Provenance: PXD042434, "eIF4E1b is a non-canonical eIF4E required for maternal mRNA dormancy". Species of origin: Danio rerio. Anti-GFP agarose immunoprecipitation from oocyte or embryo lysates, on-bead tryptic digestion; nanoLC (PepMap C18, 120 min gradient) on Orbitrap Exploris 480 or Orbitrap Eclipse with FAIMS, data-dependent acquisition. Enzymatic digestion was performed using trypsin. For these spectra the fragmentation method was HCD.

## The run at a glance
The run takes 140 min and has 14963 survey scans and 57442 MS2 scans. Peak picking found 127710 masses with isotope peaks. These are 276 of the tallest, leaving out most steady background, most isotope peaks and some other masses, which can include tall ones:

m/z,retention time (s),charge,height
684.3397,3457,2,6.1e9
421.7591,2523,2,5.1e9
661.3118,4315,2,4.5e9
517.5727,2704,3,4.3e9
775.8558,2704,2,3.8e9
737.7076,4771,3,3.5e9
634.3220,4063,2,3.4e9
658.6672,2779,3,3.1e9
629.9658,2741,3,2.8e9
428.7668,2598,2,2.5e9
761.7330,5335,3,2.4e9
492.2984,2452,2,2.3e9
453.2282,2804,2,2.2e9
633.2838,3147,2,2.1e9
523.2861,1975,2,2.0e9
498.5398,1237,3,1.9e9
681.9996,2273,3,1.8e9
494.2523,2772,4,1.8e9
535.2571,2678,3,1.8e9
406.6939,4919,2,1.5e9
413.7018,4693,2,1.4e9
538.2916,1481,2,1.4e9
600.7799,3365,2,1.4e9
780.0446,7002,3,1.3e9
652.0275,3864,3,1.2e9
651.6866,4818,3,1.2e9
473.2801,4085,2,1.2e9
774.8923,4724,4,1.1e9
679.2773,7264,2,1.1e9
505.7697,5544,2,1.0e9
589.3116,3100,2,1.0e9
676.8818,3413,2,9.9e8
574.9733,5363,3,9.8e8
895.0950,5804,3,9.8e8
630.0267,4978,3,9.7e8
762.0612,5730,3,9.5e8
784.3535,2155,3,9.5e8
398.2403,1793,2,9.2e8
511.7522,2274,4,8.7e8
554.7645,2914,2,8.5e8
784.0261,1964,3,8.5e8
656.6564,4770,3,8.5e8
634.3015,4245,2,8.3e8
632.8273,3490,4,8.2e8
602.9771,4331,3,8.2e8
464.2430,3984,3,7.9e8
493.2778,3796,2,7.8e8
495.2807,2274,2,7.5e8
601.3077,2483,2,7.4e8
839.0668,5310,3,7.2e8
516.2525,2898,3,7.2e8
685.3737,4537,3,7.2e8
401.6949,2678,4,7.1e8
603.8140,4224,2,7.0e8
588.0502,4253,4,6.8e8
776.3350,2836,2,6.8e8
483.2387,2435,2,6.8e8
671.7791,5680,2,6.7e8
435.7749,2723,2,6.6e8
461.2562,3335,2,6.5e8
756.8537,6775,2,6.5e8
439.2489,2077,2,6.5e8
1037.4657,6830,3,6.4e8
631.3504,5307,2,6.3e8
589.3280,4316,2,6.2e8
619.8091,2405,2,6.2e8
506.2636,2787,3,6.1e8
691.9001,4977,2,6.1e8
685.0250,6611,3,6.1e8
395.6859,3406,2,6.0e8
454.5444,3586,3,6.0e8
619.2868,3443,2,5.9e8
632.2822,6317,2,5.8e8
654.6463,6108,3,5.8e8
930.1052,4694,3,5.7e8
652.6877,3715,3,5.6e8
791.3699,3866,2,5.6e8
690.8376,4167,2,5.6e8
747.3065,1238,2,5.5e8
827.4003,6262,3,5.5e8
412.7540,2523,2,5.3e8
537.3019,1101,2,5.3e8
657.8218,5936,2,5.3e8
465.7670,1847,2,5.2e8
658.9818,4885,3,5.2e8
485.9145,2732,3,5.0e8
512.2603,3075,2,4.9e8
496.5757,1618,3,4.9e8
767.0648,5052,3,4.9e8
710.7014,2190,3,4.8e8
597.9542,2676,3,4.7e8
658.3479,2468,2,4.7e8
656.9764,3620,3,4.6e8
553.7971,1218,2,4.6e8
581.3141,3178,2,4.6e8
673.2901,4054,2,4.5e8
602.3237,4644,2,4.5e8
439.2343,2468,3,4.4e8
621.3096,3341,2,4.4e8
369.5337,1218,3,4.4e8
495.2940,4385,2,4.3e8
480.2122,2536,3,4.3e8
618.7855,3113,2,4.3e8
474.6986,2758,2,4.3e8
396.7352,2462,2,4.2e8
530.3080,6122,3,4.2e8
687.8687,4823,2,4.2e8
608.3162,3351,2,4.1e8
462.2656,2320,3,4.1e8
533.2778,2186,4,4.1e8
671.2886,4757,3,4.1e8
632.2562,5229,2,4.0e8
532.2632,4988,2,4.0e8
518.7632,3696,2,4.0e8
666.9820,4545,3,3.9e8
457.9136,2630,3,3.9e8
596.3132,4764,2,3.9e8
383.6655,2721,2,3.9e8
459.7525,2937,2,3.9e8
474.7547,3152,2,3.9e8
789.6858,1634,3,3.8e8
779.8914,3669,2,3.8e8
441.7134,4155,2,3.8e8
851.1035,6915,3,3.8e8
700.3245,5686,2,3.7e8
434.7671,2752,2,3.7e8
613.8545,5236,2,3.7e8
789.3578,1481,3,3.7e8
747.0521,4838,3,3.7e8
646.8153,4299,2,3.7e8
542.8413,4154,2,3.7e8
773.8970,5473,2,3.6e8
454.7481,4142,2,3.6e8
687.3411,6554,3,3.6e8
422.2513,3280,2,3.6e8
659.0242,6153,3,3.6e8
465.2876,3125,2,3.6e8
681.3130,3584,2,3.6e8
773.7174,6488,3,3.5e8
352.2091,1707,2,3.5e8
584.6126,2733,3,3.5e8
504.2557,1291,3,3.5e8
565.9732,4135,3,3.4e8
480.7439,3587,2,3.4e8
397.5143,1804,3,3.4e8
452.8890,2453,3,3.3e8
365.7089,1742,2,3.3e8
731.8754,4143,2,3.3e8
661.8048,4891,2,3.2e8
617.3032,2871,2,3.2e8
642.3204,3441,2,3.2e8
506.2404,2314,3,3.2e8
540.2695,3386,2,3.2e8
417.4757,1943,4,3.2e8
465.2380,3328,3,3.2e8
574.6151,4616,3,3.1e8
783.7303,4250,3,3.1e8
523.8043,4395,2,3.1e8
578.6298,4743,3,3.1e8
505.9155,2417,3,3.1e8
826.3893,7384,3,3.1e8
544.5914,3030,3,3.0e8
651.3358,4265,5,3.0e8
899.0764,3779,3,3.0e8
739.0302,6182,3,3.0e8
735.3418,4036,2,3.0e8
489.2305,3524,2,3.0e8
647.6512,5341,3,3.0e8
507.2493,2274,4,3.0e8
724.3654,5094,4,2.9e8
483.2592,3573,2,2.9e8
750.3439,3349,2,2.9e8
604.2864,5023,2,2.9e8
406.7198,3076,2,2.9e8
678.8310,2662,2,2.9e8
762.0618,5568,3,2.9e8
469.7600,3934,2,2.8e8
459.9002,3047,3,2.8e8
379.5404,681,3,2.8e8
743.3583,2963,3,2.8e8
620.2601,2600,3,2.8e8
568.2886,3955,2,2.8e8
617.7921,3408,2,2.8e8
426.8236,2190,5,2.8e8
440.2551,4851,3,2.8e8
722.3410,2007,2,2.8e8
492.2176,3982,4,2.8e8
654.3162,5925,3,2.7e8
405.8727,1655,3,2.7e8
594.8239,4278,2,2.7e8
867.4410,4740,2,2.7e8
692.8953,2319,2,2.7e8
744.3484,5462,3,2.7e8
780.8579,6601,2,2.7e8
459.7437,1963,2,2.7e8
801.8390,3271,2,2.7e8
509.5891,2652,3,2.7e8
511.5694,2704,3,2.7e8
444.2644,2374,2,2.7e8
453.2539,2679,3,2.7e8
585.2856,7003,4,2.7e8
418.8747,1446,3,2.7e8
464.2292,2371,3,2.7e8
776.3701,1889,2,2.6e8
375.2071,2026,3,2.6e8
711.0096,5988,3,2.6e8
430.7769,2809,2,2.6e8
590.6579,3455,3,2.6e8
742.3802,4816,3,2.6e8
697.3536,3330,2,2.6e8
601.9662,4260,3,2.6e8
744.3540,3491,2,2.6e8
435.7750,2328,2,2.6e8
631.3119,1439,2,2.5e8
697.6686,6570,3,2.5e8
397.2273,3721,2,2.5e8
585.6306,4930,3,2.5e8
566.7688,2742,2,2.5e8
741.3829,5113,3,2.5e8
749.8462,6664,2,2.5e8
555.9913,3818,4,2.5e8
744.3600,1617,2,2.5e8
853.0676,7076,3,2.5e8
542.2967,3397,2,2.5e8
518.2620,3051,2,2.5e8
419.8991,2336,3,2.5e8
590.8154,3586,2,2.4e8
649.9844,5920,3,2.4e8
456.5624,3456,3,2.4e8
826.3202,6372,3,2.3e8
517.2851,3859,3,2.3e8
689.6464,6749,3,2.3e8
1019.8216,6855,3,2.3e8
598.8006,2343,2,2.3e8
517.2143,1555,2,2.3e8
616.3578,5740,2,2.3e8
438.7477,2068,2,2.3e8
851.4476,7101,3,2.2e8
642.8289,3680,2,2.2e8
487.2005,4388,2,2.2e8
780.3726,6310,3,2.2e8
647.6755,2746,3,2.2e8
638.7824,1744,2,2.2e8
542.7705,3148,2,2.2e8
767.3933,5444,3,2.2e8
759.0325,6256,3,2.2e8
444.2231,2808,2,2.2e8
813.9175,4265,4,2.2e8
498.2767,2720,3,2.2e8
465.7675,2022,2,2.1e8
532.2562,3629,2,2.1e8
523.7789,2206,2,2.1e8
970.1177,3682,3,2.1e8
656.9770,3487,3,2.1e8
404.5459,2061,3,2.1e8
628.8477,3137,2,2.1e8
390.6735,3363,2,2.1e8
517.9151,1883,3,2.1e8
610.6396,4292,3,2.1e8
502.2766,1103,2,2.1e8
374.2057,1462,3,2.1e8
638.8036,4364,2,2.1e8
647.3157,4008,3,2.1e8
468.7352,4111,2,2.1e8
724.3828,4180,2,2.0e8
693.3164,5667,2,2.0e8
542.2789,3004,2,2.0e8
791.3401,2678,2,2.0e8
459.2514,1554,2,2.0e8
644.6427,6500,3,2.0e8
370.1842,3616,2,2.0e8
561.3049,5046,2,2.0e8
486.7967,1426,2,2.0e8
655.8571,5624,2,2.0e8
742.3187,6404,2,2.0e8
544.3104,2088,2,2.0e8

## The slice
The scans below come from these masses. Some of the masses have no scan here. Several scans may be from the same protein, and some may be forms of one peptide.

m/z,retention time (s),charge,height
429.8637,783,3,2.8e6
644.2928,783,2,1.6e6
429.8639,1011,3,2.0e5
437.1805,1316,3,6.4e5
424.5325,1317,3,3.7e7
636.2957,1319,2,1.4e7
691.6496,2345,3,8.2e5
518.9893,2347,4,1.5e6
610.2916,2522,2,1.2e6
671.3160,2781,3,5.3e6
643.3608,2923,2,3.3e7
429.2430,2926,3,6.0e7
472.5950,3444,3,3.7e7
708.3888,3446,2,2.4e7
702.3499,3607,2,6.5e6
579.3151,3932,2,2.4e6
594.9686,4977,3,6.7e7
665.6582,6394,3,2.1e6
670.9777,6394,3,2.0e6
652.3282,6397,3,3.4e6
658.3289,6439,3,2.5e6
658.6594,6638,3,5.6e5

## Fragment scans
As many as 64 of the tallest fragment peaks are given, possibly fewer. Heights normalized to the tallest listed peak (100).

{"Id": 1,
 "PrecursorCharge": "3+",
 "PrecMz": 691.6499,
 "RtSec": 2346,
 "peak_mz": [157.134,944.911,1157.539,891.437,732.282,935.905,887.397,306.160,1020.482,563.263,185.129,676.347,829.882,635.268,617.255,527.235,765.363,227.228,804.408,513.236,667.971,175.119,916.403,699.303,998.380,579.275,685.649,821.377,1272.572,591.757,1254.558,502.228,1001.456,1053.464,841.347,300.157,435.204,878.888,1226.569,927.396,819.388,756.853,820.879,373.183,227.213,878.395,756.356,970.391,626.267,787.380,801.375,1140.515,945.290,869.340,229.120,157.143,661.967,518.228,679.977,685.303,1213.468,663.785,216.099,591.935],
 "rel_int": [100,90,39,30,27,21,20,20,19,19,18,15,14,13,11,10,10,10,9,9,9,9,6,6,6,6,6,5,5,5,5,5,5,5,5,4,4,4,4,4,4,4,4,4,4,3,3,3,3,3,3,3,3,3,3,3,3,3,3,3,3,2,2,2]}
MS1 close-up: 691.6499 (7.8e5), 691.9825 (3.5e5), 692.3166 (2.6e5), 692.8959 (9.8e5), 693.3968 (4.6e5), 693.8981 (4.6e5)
Proposed peptide: AIDDETRN[Deamidated]HESQIQEMR
Confidence in the match: 99%
Source protein: Myosin-10 isoform X1 (myh10, A0A8M3BA62)
Labelled peaks: 175.119 is y1 | 306.160 is y2 | 435.204 is y3 | 563.263 is y4 | 676.347 is y5 | 804.408 is y6 | 891.437 is y7 | 1020.482 is y8 | 1157.539 is y9 | 579.275 is y9^2 | 1272.572 is y10 | 765.363 is y12^2 | 829.882 is y13^2 | 887.397 is y14^2 | 591.935 is y14^3 | 944.911 is y15^2 | 1001.456 is y16^2 | 667.971 is y16^3 | 185.129 is b2 | 300.157 is b3 | 801.375 is b7 | 916.403 is b8 | 1053.464 is b9 | 527.235 is b9^2 | 591.757 is b10^2 | 635.268 is b11^2 | 699.303 is b12^2 | 787.380 is y6-17 | 502.228 is y8-17^2 | 1140.515 is y9-17 | 1254.558 is y10-18 | 756.356 is y12-18^2 | 756.853 is y12-17^2 | 820.879 is y13-18^2 | 821.377 is y13-17^2 | 878.395 is y14-18^2 | 878.888 is y14-17^2 | 935.905 is y15-18^2 | 518.228 is b9-18^2 | 626.267 is b11-18^2 | 157.134 is a2 | 685.649 is prec-18^3 | 216.099 is SQ internal | 229.120 is ID internal | 373.183 is TRN[Deamidated] internal

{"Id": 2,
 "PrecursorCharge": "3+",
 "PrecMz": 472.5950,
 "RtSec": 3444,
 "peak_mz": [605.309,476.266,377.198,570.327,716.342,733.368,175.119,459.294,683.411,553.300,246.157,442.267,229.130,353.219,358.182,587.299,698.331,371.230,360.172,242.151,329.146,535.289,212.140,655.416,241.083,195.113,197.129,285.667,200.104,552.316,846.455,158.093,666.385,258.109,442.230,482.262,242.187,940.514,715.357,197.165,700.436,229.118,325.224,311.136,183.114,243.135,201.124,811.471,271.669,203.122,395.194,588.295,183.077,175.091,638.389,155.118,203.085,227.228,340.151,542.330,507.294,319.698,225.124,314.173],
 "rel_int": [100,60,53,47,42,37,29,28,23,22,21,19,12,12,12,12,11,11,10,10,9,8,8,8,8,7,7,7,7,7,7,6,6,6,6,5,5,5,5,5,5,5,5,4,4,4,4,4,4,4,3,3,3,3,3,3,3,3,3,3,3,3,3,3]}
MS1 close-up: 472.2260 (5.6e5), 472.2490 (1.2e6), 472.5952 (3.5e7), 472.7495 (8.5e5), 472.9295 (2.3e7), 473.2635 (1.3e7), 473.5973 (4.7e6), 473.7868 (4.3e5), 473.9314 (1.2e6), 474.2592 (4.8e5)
Proposed peptide: KLEAQLQEVMAR
Confidence in the match: 99%
Source protein: Myosin-10 isoform X1 (myh10, A0A8M3BA62)
Labelled peaks: 175.119 is y1 | 246.157 is y2 | 377.198 is y3 | 476.266 is y4 | 605.309 is y5 | 733.368 is y6 | 846.455 is y7 | 242.187 is b2 | 371.230 is b3 | 442.267 is b4 | 570.327 is b5 | 285.667 is b5^2 | 683.411 is b6 | 811.471 is b7 | 940.514 is b8 | 158.093 is y1-17 | 229.130 is y2-17 | 360.172 is y3-17 | 587.299 is y5-18 | 715.357 is y6-18 | 716.342 is y6-17 | 358.182 is y6-18^2 | 353.219 is b3-18 | 552.316 is b5-18 | 553.300 is b5-17 | 666.385 is b6-17 | 542.330 is a5 | 655.416 is a6 | 175.091 is MA-28 internal | 200.104 is AQ internal | 201.124 is EV-28 internal | 203.085 is MA internal | 225.124 is LE-18 internal | 229.118 is EV internal | 242.151 is QL internal | 243.135 is LE internal | 258.109 is QE internal | 311.136 is EAQ-18 internal | 314.173 is LEA internal | 329.146 is EAQ internal | 442.230 is LEAQ internal

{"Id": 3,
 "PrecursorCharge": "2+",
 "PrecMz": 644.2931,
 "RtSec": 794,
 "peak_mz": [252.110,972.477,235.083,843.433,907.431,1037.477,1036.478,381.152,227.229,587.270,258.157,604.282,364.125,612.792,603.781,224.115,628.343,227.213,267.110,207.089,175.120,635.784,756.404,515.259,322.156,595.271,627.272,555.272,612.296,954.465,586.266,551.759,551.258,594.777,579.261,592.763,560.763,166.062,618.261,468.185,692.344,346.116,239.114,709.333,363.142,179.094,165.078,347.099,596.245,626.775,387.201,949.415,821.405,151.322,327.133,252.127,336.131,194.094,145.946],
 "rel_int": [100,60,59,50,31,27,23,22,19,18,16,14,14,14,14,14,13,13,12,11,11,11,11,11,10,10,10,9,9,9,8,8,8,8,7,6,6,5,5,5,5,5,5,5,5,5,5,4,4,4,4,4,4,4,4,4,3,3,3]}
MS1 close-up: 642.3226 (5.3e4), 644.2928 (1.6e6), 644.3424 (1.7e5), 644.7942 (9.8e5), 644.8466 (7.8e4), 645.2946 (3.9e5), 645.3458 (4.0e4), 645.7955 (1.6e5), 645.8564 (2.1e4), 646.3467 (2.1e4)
Proposed peptide: NHESQIQEM[Oxidation]R
Confidence in the match: 99%
Source protein: Myosin-10 isoform X1 (myh10, A0A8M3BA62)
Labelled peaks: 175.120 is y1 | 322.156 is y2 | 579.261 is y4 | 692.344 is y5 | 907.431 is y7 | 1036.478 is y8 | 587.270 is y9^2 | 252.110 is b2 | 381.152 is b3 | 468.185 is b4 | 596.245 is b5 | 709.333 is b6 | 258.157 is y2-64 | 387.201 is y3-64 | 515.259 is y4-64 | 628.343 is y5-64 | 756.404 is y6-64 | 843.433 is y7-64 | 972.477 is y8-64 | 555.272 is y9-64^2 | 235.083 is b2-17 | 363.142 is b3-18 | 364.125 is b3-17 | 949.415 is b8-17 | 224.115 is a2 | 612.296 is prec-64^2 | 635.784 is prec-17^2 | 239.114 is HE-28 internal | 267.110 is HE internal | 1037.477 is y8 13C

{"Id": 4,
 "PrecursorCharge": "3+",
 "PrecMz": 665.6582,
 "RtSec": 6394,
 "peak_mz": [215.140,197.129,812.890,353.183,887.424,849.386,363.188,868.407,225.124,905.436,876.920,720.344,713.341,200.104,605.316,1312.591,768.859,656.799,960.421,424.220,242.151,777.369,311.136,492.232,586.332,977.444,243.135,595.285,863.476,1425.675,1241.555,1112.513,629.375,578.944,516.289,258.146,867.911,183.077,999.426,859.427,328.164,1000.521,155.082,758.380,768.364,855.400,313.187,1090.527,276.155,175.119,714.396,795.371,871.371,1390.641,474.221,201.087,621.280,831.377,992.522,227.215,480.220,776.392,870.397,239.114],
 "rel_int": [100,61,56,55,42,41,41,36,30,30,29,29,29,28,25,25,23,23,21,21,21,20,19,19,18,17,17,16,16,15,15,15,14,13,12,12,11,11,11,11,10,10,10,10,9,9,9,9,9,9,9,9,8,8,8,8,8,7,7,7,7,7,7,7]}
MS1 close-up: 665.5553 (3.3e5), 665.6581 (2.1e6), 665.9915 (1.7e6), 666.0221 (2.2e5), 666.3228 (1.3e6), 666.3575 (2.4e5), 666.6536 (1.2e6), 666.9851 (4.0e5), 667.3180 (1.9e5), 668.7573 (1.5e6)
Proposed peptide: ELQAQLAELQEDLESEK with a sodium ion in place of a proton (+21.982 Da) (unlocalised)
Confidence in the match: 90%
Source protein: Myosin-10 isoform X1 (myh10, A0A8M3BA62)
Labelled peaks: 276.155 is y2 | 363.188 is y3 | 492.232 is y4 | 605.316 is y5 | 720.344 is y6 | 871.371 is y7 | 999.426 is y8 | 1112.513 is y9 | 1241.555 is y10 | 621.280 is y10^2 | 1312.591 is y11 | 656.799 is y11^2 | 1425.675 is y12 | 713.341 is y12^2 | 777.369 is y13^2 | 812.890 is y14^2 | 876.920 is y15^2 | 243.135 is b2 | 1390.641 is b12 | 258.146 is y2-18 | 474.221 is y4-18 | 768.364 is y13-18^2 | 768.859 is y13-17^2 | 867.911 is y15-18^2 | 868.407 is y15-17^2 | 225.124 is b2-18 | 353.183 is b3-18 | 424.220 is b4-18 | 215.140 is a2 | 183.077 is AE-18 internal | 200.104 is QA internal | 201.087 is AE internal | 242.151 is LQ internal | 313.187 is LQA internal | 328.164 is QAQ internal

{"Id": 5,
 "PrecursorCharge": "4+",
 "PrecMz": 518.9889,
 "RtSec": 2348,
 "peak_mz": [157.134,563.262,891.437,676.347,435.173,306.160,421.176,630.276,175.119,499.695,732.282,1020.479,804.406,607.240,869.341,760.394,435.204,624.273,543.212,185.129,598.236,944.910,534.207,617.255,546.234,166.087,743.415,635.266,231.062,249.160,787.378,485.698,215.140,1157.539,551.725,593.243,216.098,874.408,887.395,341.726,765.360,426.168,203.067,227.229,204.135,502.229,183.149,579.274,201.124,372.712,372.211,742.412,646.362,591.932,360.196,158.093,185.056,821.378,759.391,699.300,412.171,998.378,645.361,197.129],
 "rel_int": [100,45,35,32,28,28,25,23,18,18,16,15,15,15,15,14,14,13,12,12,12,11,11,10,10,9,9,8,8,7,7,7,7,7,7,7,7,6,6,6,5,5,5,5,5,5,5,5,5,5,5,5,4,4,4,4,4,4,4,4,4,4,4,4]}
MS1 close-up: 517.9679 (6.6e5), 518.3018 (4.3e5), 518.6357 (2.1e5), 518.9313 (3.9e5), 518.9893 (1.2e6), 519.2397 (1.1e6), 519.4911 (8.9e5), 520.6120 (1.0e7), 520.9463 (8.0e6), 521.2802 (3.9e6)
Same neutral mass as scan 1, in a different charge state and at about the same time. The peaks in common include scan 1's y7, y8, y9, y9^2, y12^2, y14^2, y14^3 and y15^2.
Proposed peptide: AIDDETRN[Deamidated]HESQIQEMR
Confidence in the match: 95%
Source protein: Myosin-10 isoform X1 (myh10, A0A8M3BA62)
Labelled peaks: 175.119 is y1 | 306.160 is y2 | 435.204 is y3 | 563.262 is y4 | 676.347 is y5 | 804.406 is y6 | 891.437 is y7 | 1020.479 is y8 | 1157.539 is y9 | 579.274 is y9^2 | 765.360 is y12^2 | 887.395 is y14^2 | 591.932 is y14^3 | 944.910 is y15^2 | 630.276 is y15^3 | 185.129 is b2 | 635.266 is b11^2 | 699.300 is b12^2 | 158.093 is y1-17 | 546.234 is y4-17 | 787.378 is y6-17 | 874.408 is y7-17 | 502.229 is y8-17^2 | 821.378 is y13-17^2 | 157.134 is a2 | 203.067 is DD-28 internal | 216.098 is SQ internal | 231.062 is DD internal

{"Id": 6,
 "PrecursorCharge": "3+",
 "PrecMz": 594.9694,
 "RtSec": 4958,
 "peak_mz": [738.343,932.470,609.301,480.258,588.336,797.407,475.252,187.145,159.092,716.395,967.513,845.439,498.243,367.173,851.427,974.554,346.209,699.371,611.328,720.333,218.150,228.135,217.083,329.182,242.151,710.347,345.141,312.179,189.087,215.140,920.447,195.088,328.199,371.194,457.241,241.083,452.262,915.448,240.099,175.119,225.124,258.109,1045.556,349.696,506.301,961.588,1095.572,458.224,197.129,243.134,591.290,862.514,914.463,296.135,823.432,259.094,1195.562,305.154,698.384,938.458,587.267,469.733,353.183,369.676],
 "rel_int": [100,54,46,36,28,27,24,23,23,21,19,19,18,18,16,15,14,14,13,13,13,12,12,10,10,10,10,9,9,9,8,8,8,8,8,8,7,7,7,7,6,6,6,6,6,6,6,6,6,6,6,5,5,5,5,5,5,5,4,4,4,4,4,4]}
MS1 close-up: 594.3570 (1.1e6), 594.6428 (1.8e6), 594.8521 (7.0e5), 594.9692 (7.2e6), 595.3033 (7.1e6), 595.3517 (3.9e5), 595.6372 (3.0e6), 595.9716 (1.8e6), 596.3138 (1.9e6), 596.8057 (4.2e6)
Proposed peptide: HGTALEEISEQLEQAK
Confidence in the match: 99%
Source protein: Myosin-10 isoform X1 (myh10, A0A8M3BA62)
Labelled peaks: 218.150 is y2 | 346.209 is y3 | 475.252 is y4 | 588.336 is y5 | 716.395 is y6 | 845.439 is y7 | 932.470 is y8 | 1045.556 is y9 | 195.088 is b2 | 296.135 is b3 | 367.173 is b4 | 480.258 is b5 | 609.301 is b6 | 305.154 is b6^2 | 738.343 is b7 | 369.676 is b7^2 | 851.427 is b8 | 938.458 is b9 | 469.733 is b9^2 | 1195.562 is b11 | 328.199 is y3-18 | 329.182 is y3-17 | 457.241 is y4-18 | 458.224 is y4-17 | 698.384 is y6-18 | 699.371 is y6-17 | 349.696 is y6-18^2 | 914.463 is y8-18 | 915.448 is y8-17 | 591.290 is b6-18 | 720.333 is b7-18 | 920.447 is b9-18 | 710.347 is b13-18^2 | 452.262 is a5 | 823.432 is a8 | 189.087 is SE-28 internal | 215.140 is LE-28 internal | 217.083 is SE internal | 225.124 is LE-18 internal | 240.099 is EQ-18 internal | 241.083 is EE-18 internal | 242.151 is QL internal | 243.134 is LE internal | 258.109 is EQ internal | 259.094 is EE internal | 345.141 is SEQ internal | 353.183 is EQL-18 internal | 371.194 is EQL internal

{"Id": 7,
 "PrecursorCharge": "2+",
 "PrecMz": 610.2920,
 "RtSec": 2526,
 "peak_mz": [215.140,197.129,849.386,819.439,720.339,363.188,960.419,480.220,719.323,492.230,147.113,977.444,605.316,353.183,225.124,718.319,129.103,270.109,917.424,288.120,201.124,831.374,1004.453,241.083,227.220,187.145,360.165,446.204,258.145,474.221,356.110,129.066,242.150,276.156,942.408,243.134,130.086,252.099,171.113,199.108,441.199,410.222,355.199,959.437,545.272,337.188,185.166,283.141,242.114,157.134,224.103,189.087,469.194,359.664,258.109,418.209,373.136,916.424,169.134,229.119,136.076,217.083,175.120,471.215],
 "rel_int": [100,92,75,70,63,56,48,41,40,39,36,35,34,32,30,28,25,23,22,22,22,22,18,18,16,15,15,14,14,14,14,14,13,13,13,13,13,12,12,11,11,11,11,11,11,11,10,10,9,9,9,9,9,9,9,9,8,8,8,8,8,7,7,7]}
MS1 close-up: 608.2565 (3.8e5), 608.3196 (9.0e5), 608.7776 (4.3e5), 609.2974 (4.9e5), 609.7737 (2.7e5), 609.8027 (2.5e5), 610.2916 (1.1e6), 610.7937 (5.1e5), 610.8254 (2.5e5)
Relative to scan 4, the neutral mass is about 775.38 Da lighter. Recurring here: that scan's b2, y2, y3, y4, y5 and y6.
Proposed peptide: ELQEDLESEK
Confidence in the match: 99%
Source protein: Myosin-10 isoform X1 (myh10, A0A8M3BA62)
Labelled peaks: 147.113 is y1 | 276.156 is y2 | 363.188 is y3 | 492.230 is y4 | 605.316 is y5 | 720.339 is y6 | 849.386 is y7 | 977.444 is y8 | 243.134 is b2 | 129.103 is y1-18 | 130.086 is y1-17 | 258.145 is y2-18 | 474.221 is y4-18 | 831.374 is y7-18 | 959.437 is y8-18 | 960.419 is y8-17 | 480.220 is y8-18^2 | 225.124 is b2-18 | 353.183 is b3-18 | 215.140 is a2 | 189.087 is ES-28 internal | 201.124 is DL-28 internal | 217.083 is ES internal | 229.119 is DL internal | 242.150 is LQ internal | 258.109 is QE internal | 373.136 is QED internal

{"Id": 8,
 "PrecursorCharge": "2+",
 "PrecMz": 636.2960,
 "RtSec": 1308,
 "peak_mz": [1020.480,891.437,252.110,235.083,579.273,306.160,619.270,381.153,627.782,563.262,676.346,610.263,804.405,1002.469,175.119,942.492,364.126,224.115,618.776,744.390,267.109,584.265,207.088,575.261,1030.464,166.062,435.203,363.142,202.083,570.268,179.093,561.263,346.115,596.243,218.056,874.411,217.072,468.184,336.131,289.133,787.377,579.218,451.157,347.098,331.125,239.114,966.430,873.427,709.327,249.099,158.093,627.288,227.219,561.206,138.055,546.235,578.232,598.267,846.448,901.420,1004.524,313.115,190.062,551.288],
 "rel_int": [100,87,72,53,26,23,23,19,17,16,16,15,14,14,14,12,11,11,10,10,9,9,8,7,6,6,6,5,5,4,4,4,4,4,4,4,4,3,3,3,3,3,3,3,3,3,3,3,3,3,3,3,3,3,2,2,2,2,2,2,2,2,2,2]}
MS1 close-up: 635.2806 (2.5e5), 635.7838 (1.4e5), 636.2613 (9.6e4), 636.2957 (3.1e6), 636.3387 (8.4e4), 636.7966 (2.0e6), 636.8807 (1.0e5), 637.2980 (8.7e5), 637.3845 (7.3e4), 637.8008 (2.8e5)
Compared with scan 3, this peptide measures about 15.99 Da lighter. The peaks in common include scan 3's b2, b3, b4, b5, b6 and y1. Shifted by that mass: that scan's y2 to 306.160, y4 to 563.262, y5 to 676.346, y7 to 891.437, y8 to 1020.480.
Proposed peptide: NHESQIQEMR
Confidence in the match: 99%
Source protein: Myosin-10 isoform X1 (myh10, A0A8M3BA62)
Labelled peaks: 175.119 is y1 | 306.160 is y2 | 435.203 is y3 | 563.262 is y4 | 676.346 is y5 | 804.405 is y6 | 891.437 is y7 | 1020.480 is y8 | 579.273 is y9^2 | 252.110 is b2 | 381.153 is b3 | 468.184 is b4 | 596.243 is b5 | 709.327 is b6 | 966.430 is b8 | 158.093 is y1-17 | 289.133 is y2-17 | 546.235 is y4-17 | 787.377 is y6-17 | 873.427 is y7-18 | 874.411 is y7-17 | 1002.469 is y8-18 | 570.268 is y9-18^2 | 235.083 is b2-17 | 363.142 is b3-18 | 364.126 is b3-17 | 451.157 is b4-17 | 578.232 is b5-18 | 579.218 is b5-17 | 224.115 is a2 | 627.288 is prec-18^2 | 627.782 is prec-17^2 | 239.114 is HE-28 internal | 249.099 is HE-18 internal | 267.109 is HE internal

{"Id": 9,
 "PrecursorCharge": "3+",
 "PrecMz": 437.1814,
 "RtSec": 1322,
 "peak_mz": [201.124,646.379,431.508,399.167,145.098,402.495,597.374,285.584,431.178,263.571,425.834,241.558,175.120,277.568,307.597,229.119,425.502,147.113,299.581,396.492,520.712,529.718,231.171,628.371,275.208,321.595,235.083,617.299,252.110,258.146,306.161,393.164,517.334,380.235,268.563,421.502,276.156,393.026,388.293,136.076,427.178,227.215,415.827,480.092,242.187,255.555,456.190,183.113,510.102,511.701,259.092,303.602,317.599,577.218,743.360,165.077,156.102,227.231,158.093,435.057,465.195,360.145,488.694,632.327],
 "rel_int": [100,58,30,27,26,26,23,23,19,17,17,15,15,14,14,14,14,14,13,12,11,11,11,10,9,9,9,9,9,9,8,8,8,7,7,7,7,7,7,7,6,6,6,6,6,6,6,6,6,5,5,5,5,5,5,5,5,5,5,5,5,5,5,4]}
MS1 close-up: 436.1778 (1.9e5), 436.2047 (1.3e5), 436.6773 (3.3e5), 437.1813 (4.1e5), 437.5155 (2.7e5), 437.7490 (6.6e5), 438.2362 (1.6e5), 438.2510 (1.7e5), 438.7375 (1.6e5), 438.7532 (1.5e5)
Proposed peptide: NHESQIQEMR plus a calcium ion in place of two protons (+37.947 Da), site not determined
Confidence in the match: 25%
Source protein: Myosin-10 isoform X1 (myh10, A0A8M3BA62), if the peptide is right
Labelled peaks: 175.120 is y1 | 306.161 is y2 | 465.195 is y7^2 | 529.718 is y8^2 | 399.167 is y9^3 | 252.110 is b2 | 158.093 is y1-17 | 456.190 is y7-18^2 | 520.712 is y8-18^2 | 235.083 is b2-17 | 431.178 is prec-18^3 | 431.508 is prec-17^3

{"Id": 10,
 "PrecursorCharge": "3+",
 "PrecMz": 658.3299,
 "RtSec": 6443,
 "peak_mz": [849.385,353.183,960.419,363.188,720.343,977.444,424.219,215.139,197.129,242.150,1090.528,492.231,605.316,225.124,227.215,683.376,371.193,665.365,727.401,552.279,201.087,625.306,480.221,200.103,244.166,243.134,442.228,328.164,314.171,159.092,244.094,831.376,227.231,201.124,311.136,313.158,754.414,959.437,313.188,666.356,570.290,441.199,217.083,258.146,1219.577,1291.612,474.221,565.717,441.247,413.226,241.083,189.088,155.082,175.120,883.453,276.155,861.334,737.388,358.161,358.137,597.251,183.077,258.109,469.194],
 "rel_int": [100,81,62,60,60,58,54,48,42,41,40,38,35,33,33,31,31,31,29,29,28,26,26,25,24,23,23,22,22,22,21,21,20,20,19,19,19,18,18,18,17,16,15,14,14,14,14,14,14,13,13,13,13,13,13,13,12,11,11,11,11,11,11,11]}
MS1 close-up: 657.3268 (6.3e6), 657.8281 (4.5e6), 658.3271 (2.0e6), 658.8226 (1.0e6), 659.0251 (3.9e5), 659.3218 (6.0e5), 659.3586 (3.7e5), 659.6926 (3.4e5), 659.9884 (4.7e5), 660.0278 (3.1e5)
Relative to scan 4, the neutral mass is about 21.98 Da lighter. The peaks in common include scan 4's b2, y2, y3, y4, y5 and y6. Moved by the same mass: that scan's y7 to 849.385, y8 to 977.444, y9 to 1090.528, y10 to 1219.577.
Proposed peptide: ELQAQLAELQEDLESEK
Confidence in the match: 99%
Source protein: Myosin-10 isoform X1 (myh10, A0A8M3BA62)
Labelled peaks: 276.155 is y2 | 363.188 is y3 | 492.231 is y4 | 605.316 is y5 | 720.343 is y6 | 849.385 is y7 | 977.444 is y8 | 1090.528 is y9 | 1219.577 is y10 | 243.134 is b2 | 371.193 is b3 | 442.228 is b4 | 570.290 is b5 | 683.376 is b6 | 754.414 is b7 | 883.453 is b8 | 258.146 is y2-18 | 474.221 is y4-18 | 831.376 is y7-18 | 959.437 is y8-18 | 960.419 is y8-17 | 480.221 is y8-18^2 | 225.124 is b2-18 | 353.183 is b3-18 | 424.219 is b4-18 | 552.279 is b5-18 | 665.365 is b6-18 | 737.388 is b7-17 | 215.139 is a2 | 183.077 is AE-18 internal | 189.088 is ES-28 internal | 200.103 is QA internal | 201.087 is AE internal | 217.083 is ES internal | 242.150 is LQ internal | 258.109 is QE internal | 313.188 is LQA internal | 314.171 is LAE internal | 328.164 is QAQ internal | 358.161 is EDL internal | 441.247 is LQAQ internal

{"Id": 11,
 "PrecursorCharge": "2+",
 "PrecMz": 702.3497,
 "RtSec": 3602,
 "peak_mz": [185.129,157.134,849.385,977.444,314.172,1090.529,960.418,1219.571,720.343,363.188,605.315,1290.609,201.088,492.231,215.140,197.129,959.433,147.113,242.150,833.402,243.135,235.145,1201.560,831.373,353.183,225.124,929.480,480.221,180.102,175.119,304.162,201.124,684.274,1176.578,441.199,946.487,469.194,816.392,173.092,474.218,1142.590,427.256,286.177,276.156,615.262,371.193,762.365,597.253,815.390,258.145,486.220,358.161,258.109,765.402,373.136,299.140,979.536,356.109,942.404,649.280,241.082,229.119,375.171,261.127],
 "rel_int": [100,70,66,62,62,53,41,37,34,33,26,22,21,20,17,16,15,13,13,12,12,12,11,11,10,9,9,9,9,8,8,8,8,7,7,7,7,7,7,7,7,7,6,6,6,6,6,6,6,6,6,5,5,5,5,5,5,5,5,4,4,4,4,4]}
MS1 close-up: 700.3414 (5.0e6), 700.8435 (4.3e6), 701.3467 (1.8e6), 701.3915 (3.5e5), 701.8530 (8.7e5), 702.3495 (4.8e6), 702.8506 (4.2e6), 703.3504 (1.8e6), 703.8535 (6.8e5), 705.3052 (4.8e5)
Compared with scan 7, the neutral mass is about 184.12 Da heavier. Recurring here: scan 7's y1, y2, y3, y4, y5, y6, y7 and y8. Moved by the same mass: scan 7's b2 to 427.256 (b4 here).
Proposed peptide: LAELQEDLESEK
Confidence in the match: 99%
Source protein: Myosin-10 isoform X1 (myh10, A0A8M3BA62)
Labelled peaks: 147.113 is y1 | 276.156 is y2 | 363.188 is y3 | 492.231 is y4 | 605.315 is y5 | 720.343 is y6 | 849.385 is y7 | 977.444 is y8 | 1090.529 is y9 | 1219.571 is y10 | 1290.609 is y11 | 185.129 is b2 | 314.172 is b3 | 427.256 is b4 | 258.145 is y2-18 | 474.218 is y4-18 | 831.373 is y7-18 | 959.433 is y8-18 | 960.418 is y8-17 | 480.221 is y8-18^2 | 1201.560 is y10-18 | 157.134 is a2 | 286.177 is a3 | 173.092 is AE-28 internal | 201.088 is AE internal | 201.124 is DL-28 internal | 215.140 is EL-28 internal | 225.124 is EL-18 internal | 229.119 is DL internal | 242.150 is LQ internal | 243.135 is EL internal | 258.109 is QE internal | 353.183 is ELQ-18 internal | 358.161 is EDL internal | 371.193 is ELQ internal | 373.136 is QED internal | 486.220 is LQED internal

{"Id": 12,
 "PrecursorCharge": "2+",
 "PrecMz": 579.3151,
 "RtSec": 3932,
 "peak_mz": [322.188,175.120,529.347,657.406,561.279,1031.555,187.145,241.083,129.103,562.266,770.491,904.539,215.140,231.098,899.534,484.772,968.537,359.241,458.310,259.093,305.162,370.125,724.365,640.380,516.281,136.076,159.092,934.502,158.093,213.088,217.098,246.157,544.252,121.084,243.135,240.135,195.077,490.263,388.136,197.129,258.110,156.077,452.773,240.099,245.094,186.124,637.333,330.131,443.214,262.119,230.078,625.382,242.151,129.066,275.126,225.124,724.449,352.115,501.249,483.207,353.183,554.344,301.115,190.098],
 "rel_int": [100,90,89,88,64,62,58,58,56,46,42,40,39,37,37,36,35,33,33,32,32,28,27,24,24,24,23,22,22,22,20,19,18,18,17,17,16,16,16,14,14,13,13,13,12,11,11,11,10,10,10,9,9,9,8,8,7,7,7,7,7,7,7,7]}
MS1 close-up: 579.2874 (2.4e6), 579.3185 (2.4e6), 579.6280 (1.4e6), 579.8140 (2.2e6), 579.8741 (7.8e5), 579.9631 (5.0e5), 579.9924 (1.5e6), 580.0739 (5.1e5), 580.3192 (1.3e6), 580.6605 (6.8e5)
Proposed peptide: EEELQAVLAR
Confidence in the match: 99%
Source protein: Myosin-10 isoform X1 (myh10, A0A8M3BA62)
Labelled peaks: 175.120 is y1 | 246.157 is y2 | 359.241 is y3 | 458.310 is y4 | 529.347 is y5 | 657.406 is y6 | 770.491 is y7 | 899.534 is y8 | 259.093 is b2 | 388.136 is b3 | 158.093 is y1-17 | 640.380 is y6-17 | 241.083 is b2-18 | 370.125 is b3-18 | 483.207 is b4-18 | 231.098 is a2

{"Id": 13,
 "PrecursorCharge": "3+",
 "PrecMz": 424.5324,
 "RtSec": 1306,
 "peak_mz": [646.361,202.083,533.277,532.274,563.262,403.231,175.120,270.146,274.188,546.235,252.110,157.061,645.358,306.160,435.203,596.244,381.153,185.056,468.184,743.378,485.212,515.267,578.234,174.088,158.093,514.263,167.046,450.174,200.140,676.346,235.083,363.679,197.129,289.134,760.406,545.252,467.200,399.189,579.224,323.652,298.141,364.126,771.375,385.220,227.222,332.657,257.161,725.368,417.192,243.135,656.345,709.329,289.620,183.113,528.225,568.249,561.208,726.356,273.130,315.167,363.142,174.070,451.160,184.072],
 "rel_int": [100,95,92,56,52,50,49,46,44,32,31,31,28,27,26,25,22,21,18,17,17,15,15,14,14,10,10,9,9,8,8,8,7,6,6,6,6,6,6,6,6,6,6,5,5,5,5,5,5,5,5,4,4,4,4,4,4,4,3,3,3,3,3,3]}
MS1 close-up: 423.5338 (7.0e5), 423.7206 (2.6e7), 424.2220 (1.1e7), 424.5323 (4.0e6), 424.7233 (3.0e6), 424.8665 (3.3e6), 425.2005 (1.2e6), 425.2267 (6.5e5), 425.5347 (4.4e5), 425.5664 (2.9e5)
Same neutral mass as scan 8, at another charge and at about the same time. Shared peaks include that scan's b4, b5, b6, y1, y2, y3, y4 and y5.
Proposed peptide: NHESQIQEMR
Confidence in the match: 99%
Source protein: Myosin-10 isoform X1 (myh10, A0A8M3BA62)
Labelled peaks: 175.120 is y1 | 306.160 is y2 | 435.203 is y3 | 563.262 is y4 | 676.346 is y5 | 252.110 is b2 | 381.153 is b3 | 468.184 is b4 | 596.244 is b5 | 709.329 is b6 | 158.093 is y1-17 | 289.134 is y2-17 | 417.192 is y3-18 | 545.252 is y4-18 | 546.235 is y4-17 | 273.130 is y4-18^2 | 235.083 is b2-17 | 363.142 is b3-18 | 364.126 is b3-17 | 450.174 is b4-18 | 451.160 is b4-17 | 578.234 is b5-18 | 289.620 is b5-18^2 | 568.249 is a5

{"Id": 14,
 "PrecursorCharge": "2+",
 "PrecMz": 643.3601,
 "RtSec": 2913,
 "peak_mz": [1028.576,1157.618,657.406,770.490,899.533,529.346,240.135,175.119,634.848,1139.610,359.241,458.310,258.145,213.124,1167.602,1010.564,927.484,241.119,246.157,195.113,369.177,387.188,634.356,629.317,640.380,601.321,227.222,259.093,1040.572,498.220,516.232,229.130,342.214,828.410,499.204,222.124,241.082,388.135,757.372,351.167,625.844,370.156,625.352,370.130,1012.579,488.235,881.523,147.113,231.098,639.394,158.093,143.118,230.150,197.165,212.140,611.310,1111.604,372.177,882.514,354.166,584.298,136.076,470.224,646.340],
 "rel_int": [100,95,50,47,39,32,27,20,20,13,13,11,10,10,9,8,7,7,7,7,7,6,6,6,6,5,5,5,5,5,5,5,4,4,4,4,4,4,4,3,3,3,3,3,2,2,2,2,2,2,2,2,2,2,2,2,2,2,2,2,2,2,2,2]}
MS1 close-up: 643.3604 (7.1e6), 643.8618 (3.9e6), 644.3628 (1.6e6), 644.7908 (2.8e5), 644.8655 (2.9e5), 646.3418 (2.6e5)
Relative to scan 12, this peptide measures about 128.09 Da heavier. Recurring here: that scan's y1, y2, y3, y4, y5, y6, y7 and y8. Shifted by that mass: that scan's b2 to 387.188 (b3 here), b3 to 516.232 (b4 here).
Proposed peptide: KEEELQAVLAR
Confidence in the match: 99%
Source protein: Myosin-10 isoform X1 (myh10, A0A8M3BA62)
Labelled peaks: 175.119 is y1 | 246.157 is y2 | 359.241 is y3 | 458.310 is y4 | 529.346 is y5 | 657.406 is y6 | 770.490 is y7 | 899.533 is y8 | 1028.576 is y9 | 1157.618 is y10 | 258.145 is b2 | 387.188 is b3 | 516.232 is b4 | 629.317 is b5 | 757.372 is b6 | 828.410 is b7 | 927.484 is b8 | 1040.572 is b9 | 1111.604 is b10 | 158.093 is y1-17 | 229.130 is y2-17 | 342.214 is y3-17 | 640.380 is y6-17 | 881.523 is y8-18 | 882.514 is y8-17 | 1010.564 is y9-18 | 1139.610 is y10-18 | 240.135 is b2-18 | 241.119 is b2-17 | 369.177 is b3-18 | 498.220 is b4-18 | 499.204 is b4-17 | 611.310 is b5-18 | 230.150 is a2 | 488.235 is a4 | 601.321 is a5 | 634.356 is prec-18^2 | 634.848 is prec-17^2 | 231.098 is EE-28 internal | 241.082 is EE-18 internal | 259.093 is EE internal | 354.166 is EEL-18 internal | 372.177 is EEL internal | 388.135 is EEE internal

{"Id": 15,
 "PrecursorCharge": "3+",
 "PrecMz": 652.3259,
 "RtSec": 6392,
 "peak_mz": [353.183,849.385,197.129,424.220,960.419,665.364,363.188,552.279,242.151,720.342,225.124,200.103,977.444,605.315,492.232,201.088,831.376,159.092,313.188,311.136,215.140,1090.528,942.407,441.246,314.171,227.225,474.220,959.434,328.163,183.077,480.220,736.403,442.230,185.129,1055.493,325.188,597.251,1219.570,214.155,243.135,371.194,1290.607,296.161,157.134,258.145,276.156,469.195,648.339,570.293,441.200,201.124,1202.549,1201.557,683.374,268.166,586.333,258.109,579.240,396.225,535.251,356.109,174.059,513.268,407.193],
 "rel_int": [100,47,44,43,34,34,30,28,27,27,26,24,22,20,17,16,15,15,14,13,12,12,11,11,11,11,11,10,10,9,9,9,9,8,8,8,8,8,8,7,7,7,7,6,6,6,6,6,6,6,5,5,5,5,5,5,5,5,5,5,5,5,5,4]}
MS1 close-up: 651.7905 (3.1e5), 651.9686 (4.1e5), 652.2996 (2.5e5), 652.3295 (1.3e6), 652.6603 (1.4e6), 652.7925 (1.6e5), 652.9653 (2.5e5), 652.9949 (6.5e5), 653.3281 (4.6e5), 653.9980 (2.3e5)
Proposed peptide: no confident match

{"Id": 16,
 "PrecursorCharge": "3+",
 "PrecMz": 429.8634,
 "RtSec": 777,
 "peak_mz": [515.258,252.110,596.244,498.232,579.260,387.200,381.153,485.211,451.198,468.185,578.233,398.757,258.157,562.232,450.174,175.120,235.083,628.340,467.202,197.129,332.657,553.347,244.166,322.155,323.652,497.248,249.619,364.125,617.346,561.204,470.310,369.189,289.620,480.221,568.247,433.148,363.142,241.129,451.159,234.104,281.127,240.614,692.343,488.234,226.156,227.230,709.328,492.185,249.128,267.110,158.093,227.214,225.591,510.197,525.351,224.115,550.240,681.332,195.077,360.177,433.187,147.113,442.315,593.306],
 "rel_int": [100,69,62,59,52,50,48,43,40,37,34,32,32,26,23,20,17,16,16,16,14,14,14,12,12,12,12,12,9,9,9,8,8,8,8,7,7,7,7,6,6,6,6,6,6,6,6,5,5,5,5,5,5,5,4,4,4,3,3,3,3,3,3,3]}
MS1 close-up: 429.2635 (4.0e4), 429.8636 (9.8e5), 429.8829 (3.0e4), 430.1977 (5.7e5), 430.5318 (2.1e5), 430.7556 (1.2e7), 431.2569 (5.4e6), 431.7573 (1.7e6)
The same neutral mass as scan 3, at another charge and at about the same time. The peaks in common include scan 3's b3, b4, b5, b6, y1, y2, y4 and y5.
Proposed peptide: NHESQIQEM[Oxidation]R
Confidence in the match: 99%
Source protein: Myosin-10 isoform X1 (myh10, A0A8M3BA62)
Labelled peaks: 175.120 is y1 | 322.155 is y2 | 451.198 is y3 | 579.260 is y4 | 692.343 is y5 | 252.110 is b2 | 381.153 is b3 | 468.185 is b4 | 596.244 is b5 | 709.328 is b6 | 158.093 is y1-17 | 258.157 is y2-64 | 387.200 is y3-64 | 433.187 is y3-18 | 515.258 is y4-64 | 562.232 is y4-17 | 281.127 is y4-18^2 | 628.340 is y5-64 | 235.083 is b2-17 | 363.142 is b3-18 | 364.125 is b3-17 | 450.174 is b4-18 | 451.159 is b4-17 | 225.591 is b4-18^2 | 578.233 is b5-18 | 289.620 is b5-18^2 | 224.115 is a2 | 568.247 is a5 | 681.332 is a6 | 267.110 is HE internal

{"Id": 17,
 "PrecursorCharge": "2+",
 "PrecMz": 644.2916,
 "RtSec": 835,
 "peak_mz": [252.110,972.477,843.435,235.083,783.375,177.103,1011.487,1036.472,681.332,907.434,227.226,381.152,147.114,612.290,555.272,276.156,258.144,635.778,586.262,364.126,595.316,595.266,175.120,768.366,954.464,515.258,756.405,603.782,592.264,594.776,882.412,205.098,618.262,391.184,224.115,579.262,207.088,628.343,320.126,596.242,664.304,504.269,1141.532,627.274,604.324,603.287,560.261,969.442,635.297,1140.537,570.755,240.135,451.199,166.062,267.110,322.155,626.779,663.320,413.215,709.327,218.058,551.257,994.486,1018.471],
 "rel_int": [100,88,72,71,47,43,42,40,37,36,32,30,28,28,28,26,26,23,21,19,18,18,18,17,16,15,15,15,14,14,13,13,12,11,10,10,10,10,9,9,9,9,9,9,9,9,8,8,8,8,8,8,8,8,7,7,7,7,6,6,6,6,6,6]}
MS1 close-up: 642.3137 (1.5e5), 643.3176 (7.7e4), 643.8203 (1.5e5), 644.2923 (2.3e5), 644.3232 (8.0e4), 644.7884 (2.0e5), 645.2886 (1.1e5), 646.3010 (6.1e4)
The same neutral mass as scan 16, in a different charge state. Recurring here: that scan's b2, b3, b5, b6, y1, y2, y3 and y4.
Proposed peptide: NHESQIQEM[Oxidation]R
Confidence in the match: 99%
Source protein: Myosin-10 isoform X1 (myh10, A0A8M3BA62)
Labelled peaks: 175.120 is y1 | 322.155 is y2 | 451.199 is y3 | 579.262 is y4 | 907.434 is y7 | 1036.472 is y8 | 252.110 is b2 | 381.152 is b3 | 596.242 is b5 | 709.327 is b6 | 515.258 is y4-64 | 628.343 is y5-64 | 756.405 is y6-64 | 843.435 is y7-64 | 972.477 is y8-64 | 1018.471 is y8-18 | 235.083 is b2-17 | 364.126 is b3-17 | 224.115 is a2 | 681.332 is a6 | 612.290 is prec-64^2 | 635.778 is prec-17^2

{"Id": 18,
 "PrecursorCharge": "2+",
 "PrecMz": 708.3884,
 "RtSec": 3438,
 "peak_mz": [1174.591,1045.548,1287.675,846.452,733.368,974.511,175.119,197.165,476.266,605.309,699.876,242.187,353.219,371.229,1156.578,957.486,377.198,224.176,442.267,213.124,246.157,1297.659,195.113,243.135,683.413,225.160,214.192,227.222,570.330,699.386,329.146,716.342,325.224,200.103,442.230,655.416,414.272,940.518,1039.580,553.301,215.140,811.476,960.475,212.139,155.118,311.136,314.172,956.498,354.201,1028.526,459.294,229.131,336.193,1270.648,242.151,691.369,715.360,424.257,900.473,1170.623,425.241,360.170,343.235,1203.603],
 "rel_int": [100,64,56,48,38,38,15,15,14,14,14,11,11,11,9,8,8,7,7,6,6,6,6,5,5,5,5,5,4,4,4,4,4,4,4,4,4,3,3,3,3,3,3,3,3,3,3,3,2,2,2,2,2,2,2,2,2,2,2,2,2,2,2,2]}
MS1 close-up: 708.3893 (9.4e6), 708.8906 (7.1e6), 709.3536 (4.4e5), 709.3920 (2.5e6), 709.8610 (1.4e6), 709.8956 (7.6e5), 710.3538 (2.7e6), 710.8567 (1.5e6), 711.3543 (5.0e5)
Same neutral mass as scan 2, in a different charge state and at about the same time. The peaks in common include scan 2's b8, y1, y2, y3, y4, y5, y6 and y7.
Proposed peptide: KLEAQLQEVMAR
Confidence in the match: 99%
Source protein: Myosin-10 isoform X1 (myh10, A0A8M3BA62)
Labelled peaks: 175.119 is y1 | 246.157 is y2 | 377.198 is y3 | 476.266 is y4 | 605.309 is y5 | 733.368 is y6 | 846.452 is y7 | 974.511 is y8 | 1045.548 is y9 | 1174.591 is y10 | 1287.675 is y11 | 242.187 is b2 | 371.229 is b3 | 442.267 is b4 | 570.330 is b5 | 683.413 is b6 | 811.476 is b7 | 940.518 is b8 | 1039.580 is b9 | 1170.623 is b10 | 229.131 is y2-17 | 360.170 is y3-17 | 715.360 is y6-18 | 716.342 is y6-17 | 956.498 is y8-18 | 957.486 is y8-17 | 1028.526 is y9-17 | 1156.578 is y10-18 | 1270.648 is y11-17 | 224.176 is b2-18 | 225.160 is b2-17 | 353.219 is b3-18 | 354.201 is b3-17 | 424.257 is b4-18 | 425.241 is b4-17 | 553.301 is b5-17 | 214.192 is a2 | 343.235 is a3 | 414.272 is a4 | 655.416 is a6 | 699.386 is prec-18^2 | 699.876 is prec-17^2 | 200.103 is AQ internal | 215.140 is LE-28 internal | 242.151 is QL internal | 243.135 is LE internal | 311.136 is EAQ-18 internal | 314.172 is LEA internal | 329.146 is EAQ internal | 442.230 is LEAQ internal

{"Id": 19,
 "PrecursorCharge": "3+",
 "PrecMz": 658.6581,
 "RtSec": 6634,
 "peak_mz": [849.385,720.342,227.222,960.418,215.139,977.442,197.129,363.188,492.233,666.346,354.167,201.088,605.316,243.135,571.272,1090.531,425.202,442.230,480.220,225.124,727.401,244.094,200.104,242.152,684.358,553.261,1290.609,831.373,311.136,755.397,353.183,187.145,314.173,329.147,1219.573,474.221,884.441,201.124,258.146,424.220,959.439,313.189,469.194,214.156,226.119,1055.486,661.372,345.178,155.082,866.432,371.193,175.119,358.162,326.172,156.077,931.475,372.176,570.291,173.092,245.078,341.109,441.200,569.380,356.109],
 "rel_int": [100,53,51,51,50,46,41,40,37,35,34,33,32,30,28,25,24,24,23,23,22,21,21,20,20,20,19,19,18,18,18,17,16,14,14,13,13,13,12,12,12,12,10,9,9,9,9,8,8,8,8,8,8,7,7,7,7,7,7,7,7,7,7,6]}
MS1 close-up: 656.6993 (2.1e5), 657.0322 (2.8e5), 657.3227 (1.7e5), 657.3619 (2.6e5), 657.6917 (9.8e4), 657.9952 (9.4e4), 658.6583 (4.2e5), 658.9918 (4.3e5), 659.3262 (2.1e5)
Relative to scan 10, this peptide measures about 0.98 Da heavier. Recurring here: scan 10's y3, y4, y5, y6, y7, y8, y9 and y10. Moved by the same mass: that scan's b5 to 571.272, b6 to 684.358, b7 to 755.397, b8 to 884.441.
Proposed peptide: ELQAQ[Deamidated]LAELQEDLESEK
Confidence in the match: 98%
Source protein: Myosin-10 isoform X1 (myh10, A0A8M3BA62)
Labelled peaks: 363.188 is y3 | 492.233 is y4 | 605.316 is y5 | 720.342 is y6 | 849.385 is y7 | 425.202 is y7^2 | 977.442 is y8 | 1090.531 is y9 | 1219.573 is y10 | 1290.609 is y11 | 243.135 is b2 | 371.193 is b3 | 442.230 is b4 | 571.272 is b5 | 684.358 is b6 | 755.397 is b7 | 884.441 is b8 | 258.146 is y2-18 | 345.178 is y3-18 | 173.092 is y3-18^2 | 474.221 is y4-18 | 831.373 is y7-18 | 959.439 is y8-18 | 960.418 is y8-17 | 480.220 is y8-18^2 | 225.124 is b2-18 | 353.183 is b3-18 | 354.167 is b3-17 | 424.220 is b4-18 | 553.261 is b5-18 | 666.346 is b6-18 | 215.139 is a2 | 727.401 is a7 | 200.104 is QA internal | 201.088 is AQ[Deamidated] internal | 214.156 is LQ-28 internal | 242.152 is LQ internal | 245.078 is ED internal | 313.189 is LQA internal | 314.173 is AQ[Deamidated]L internal | 329.147 is QAQ[Deamidated] internal | 358.162 is EDL internal

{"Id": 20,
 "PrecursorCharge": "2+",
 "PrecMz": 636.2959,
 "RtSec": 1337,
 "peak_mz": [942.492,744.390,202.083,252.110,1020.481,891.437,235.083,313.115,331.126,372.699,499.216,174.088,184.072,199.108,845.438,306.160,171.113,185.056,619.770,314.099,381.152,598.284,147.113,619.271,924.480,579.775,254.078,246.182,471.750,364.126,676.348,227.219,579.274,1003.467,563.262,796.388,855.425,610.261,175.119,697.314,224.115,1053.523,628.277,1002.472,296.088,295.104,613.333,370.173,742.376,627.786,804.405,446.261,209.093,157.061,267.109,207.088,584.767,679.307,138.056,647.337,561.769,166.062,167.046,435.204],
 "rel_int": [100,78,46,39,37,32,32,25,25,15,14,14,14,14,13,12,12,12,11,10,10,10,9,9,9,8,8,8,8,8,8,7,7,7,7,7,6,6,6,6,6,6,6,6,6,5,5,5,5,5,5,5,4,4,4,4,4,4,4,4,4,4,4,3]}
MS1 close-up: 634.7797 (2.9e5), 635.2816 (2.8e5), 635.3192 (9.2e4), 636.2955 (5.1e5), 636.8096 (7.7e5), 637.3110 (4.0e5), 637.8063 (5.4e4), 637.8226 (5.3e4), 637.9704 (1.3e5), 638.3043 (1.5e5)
Same precursor as scan 8 and at about the same time. Recurring here: that scan's y2, y3, y4, y5, y6, y7, y8 and y9^2.
Proposed peptide: NHESQIQEMR
Confidence in the match: 99%
Source protein: Myosin-10 isoform X1 (myh10, A0A8M3BA62)
Labelled peaks: 175.119 is y1 | 306.160 is y2 | 435.204 is y3 | 563.262 is y4 | 676.348 is y5 | 804.405 is y6 | 891.437 is y7 | 1020.481 is y8 | 579.274 is y9^2 | 252.110 is b2 | 381.152 is b3 | 1002.472 is y8-18 | 235.083 is b2-17 | 364.126 is b3-17 | 224.115 is a2 | 627.786 is prec-17^2 | 579.775 is y9^2 13C | 1003.467 is y8-18 13C

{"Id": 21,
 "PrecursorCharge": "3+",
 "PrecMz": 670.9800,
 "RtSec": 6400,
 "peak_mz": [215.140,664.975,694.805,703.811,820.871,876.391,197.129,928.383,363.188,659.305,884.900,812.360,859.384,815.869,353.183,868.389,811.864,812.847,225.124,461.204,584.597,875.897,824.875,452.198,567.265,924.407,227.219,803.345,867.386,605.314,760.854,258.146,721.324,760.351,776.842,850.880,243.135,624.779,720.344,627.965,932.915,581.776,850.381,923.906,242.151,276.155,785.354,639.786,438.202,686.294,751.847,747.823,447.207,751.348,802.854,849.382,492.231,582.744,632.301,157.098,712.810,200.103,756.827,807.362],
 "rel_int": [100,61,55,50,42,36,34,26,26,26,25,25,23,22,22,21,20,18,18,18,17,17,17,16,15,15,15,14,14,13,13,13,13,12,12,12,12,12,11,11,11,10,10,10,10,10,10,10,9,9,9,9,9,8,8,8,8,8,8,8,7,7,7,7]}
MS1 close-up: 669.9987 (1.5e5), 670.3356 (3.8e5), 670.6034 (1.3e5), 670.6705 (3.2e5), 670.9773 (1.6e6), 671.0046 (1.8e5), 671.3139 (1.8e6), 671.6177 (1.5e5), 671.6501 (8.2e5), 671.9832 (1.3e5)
Compared with scan 10, the neutral mass is about 37.95 Da heavier. Shared peaks include that scan's b2, y2, y3, y4, y5, y6 and y7.
Proposed peptide: ELQAQLAELQEDLESEK plus a calcium ion in place of two protons (+37.947 Da), site not determined
Confidence in the match: 90%
Source protein: Myosin-10 isoform X1 (myh10, A0A8M3BA62)
Labelled peaks: 276.155 is y2 | 363.188 is y3 | 492.231 is y4 | 605.314 is y5 | 720.344 is y6 | 849.382 is y7 | 721.324 is y12^2 | 785.354 is y13^2 | 820.871 is y14^2 | 884.900 is y15^2 | 627.965 is y16^3 | 243.135 is b2 | 258.146 is y2-18 | 712.810 is y12-17^2 | 776.842 is y13-17^2 | 811.864 is y14-18^2 | 812.360 is y14-17^2 | 875.897 is y15-18^2 | 876.391 is y15-17^2 | 225.124 is b2-18 | 353.183 is b3-18 | 215.140 is a2 | 664.975 is prec-18^3 | 200.103 is QA internal | 242.151 is LQ internal

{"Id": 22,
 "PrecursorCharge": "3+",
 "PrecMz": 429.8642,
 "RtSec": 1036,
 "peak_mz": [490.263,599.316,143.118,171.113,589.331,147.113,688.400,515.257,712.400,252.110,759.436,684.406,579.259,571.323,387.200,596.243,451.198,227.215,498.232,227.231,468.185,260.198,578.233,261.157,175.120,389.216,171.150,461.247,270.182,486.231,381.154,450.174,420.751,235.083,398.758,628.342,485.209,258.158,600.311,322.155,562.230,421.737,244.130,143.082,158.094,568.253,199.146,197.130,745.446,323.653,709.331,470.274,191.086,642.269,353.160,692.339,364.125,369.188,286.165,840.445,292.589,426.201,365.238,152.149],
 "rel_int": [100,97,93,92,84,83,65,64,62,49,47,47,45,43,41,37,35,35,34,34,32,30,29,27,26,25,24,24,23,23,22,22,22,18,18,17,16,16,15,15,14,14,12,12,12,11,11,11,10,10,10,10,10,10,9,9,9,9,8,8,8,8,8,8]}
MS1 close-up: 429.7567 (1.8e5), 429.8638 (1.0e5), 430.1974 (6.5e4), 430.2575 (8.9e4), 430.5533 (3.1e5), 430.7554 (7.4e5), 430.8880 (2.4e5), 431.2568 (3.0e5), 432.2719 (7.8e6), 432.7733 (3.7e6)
The same neutral mass as scan 3, in a different charge state, but 4 min later. The peaks in common include that scan's b3, b4, b5, b6, y1, y2, y4 and y5.
Proposed peptide: NHESQIQEM[Oxidation]R
Confidence in the match: 99%
Source protein: Myosin-10 isoform X1 (myh10, A0A8M3BA62)
Labelled peaks: 175.120 is y1 | 322.155 is y2 | 451.198 is y3 | 579.259 is y4 | 692.339 is y5 | 252.110 is b2 | 381.154 is b3 | 468.185 is b4 | 596.243 is b5 | 709.331 is b6 | 158.094 is y1-17 | 258.158 is y2-64 | 387.200 is y3-64 | 515.257 is y4-64 | 562.230 is y4-17 | 628.342 is y5-64 | 235.083 is b2-17 | 364.125 is b3-17 | 450.174 is b4-18 | 578.233 is b5-18 | 353.160 is a3 | 568.253 is a5
Further peaks fit a co-eluting peptide: VAVVTGANK [z=2] - 147.113 is y1 | 171.113 is b2 | 261.157 is y2 | 270.182 is b3 | 389.216 is y4 | 490.263 is y5 | 589.331 is y6 | 688.400 is y7 | 712.400 is b8 | 759.436 is y8

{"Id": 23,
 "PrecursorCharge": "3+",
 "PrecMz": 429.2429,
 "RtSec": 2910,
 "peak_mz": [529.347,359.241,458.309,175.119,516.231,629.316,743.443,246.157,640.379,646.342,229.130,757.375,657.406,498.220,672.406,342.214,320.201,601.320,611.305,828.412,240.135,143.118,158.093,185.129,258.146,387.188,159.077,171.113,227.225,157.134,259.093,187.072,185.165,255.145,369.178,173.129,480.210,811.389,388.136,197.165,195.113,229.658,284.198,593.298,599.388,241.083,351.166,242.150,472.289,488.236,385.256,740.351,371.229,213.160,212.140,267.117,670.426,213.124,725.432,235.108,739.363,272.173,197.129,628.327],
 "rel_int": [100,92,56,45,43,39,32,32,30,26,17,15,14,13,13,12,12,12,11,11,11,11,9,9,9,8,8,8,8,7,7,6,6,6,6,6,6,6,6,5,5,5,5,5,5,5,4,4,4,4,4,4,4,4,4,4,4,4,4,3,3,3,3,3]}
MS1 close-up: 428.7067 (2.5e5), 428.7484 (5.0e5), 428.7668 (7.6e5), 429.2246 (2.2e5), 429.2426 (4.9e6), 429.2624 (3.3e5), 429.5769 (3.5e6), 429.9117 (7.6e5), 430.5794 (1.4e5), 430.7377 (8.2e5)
Same neutral mass as scan 14, in a different charge state and at about the same time. Shared peaks include that scan's b6, b7, y1, y2, y3, y4, y5 and y6.
Proposed peptide: KEEELQAVLAR
Confidence in the match: 99%
Source protein: Myosin-10 isoform X1 (myh10, A0A8M3BA62)
Labelled peaks: 175.119 is y1 | 246.157 is y2 | 359.241 is y3 | 458.309 is y4 | 229.658 is y4^2 | 529.347 is y5 | 657.406 is y6 | 258.146 is b2 | 387.188 is b3 | 516.231 is b4 | 629.316 is b5 | 757.375 is b6 | 828.412 is b7 | 158.093 is y1-17 | 229.130 is y2-17 | 342.214 is y3-17 | 640.379 is y6-17 | 240.135 is b2-18 | 369.178 is b3-18 | 498.220 is b4-18 | 611.305 is b5-18 | 739.363 is b6-18 | 740.351 is b6-17 | 811.389 is b7-17 | 488.236 is a4 | 601.320 is a5 | 143.118 is AV-28 internal | 157.134 is LA-28 internal | 171.113 is AV internal | 185.129 is LA internal | 185.165 is VL-28 internal | 213.160 is VL internal | 241.083 is EE-18 internal | 242.150 is LQ internal | 259.093 is EE internal | 284.198 is AVL internal | 388.136 is EEE internal

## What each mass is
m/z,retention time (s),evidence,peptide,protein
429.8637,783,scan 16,NHESQIQEM[Oxidation]R,myh10
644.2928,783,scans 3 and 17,NHESQIQEM[Oxidation]R,myh10
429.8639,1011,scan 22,NHESQIQEM[Oxidation]R,myh10
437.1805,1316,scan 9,"NHESQIQEMR, carrying a calcium ion in place of two protons (+37.947 Da) at an undetermined site (only a guess)","myh10, if the peptide is right"
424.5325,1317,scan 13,NHESQIQEMR,myh10
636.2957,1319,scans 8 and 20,NHESQIQEMR,myh10
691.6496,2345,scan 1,AIDDETRN[Deamidated]HESQIQEMR,myh10
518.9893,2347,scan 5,AIDDETRN[Deamidated]HESQIQEMR,myh10
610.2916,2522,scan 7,ELQEDLESEK,myh10
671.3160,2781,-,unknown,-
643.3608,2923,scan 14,KEEELQAVLAR,myh10
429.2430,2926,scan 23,KEEELQAVLAR,myh10
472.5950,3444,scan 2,KLEAQLQEVMAR,myh10
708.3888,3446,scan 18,KLEAQLQEVMAR,myh10
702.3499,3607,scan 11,LAELQEDLESEK,myh10
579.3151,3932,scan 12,EEELQAVLAR,myh10
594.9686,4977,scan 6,HGTALEEISEQLEQAK,myh10
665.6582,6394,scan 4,"ELQAQLAELQEDLESEK plus a sodium ion in place of a proton (+21.982 Da), site not determined",myh10
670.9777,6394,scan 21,ELQAQLAELQEDLESEK + a calcium ion in place of two protons (+37.947 Da) (site open),myh10
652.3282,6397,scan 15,unknown,-
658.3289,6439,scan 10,ELQAQLAELQEDLESEK,myh10
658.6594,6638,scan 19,ELQAQ[Deamidated]LAELQEDLESEK,myh10

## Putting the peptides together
- Scans 1, 2, 3, 4, 5, 6, 7, 8, 10, 11, 12, 13, 14, 16, 17, 18, 19, 20, 21, 22 and 23: 9 peptides of Myosin-10 isoform X1 (myh10, A0A8M3BA62). These scans cover residues 1129-1139, 1156-1172, 1223-1239, 1242-1257 and 1297-1308 of its 2014 residues. Scan 9 may belong here too.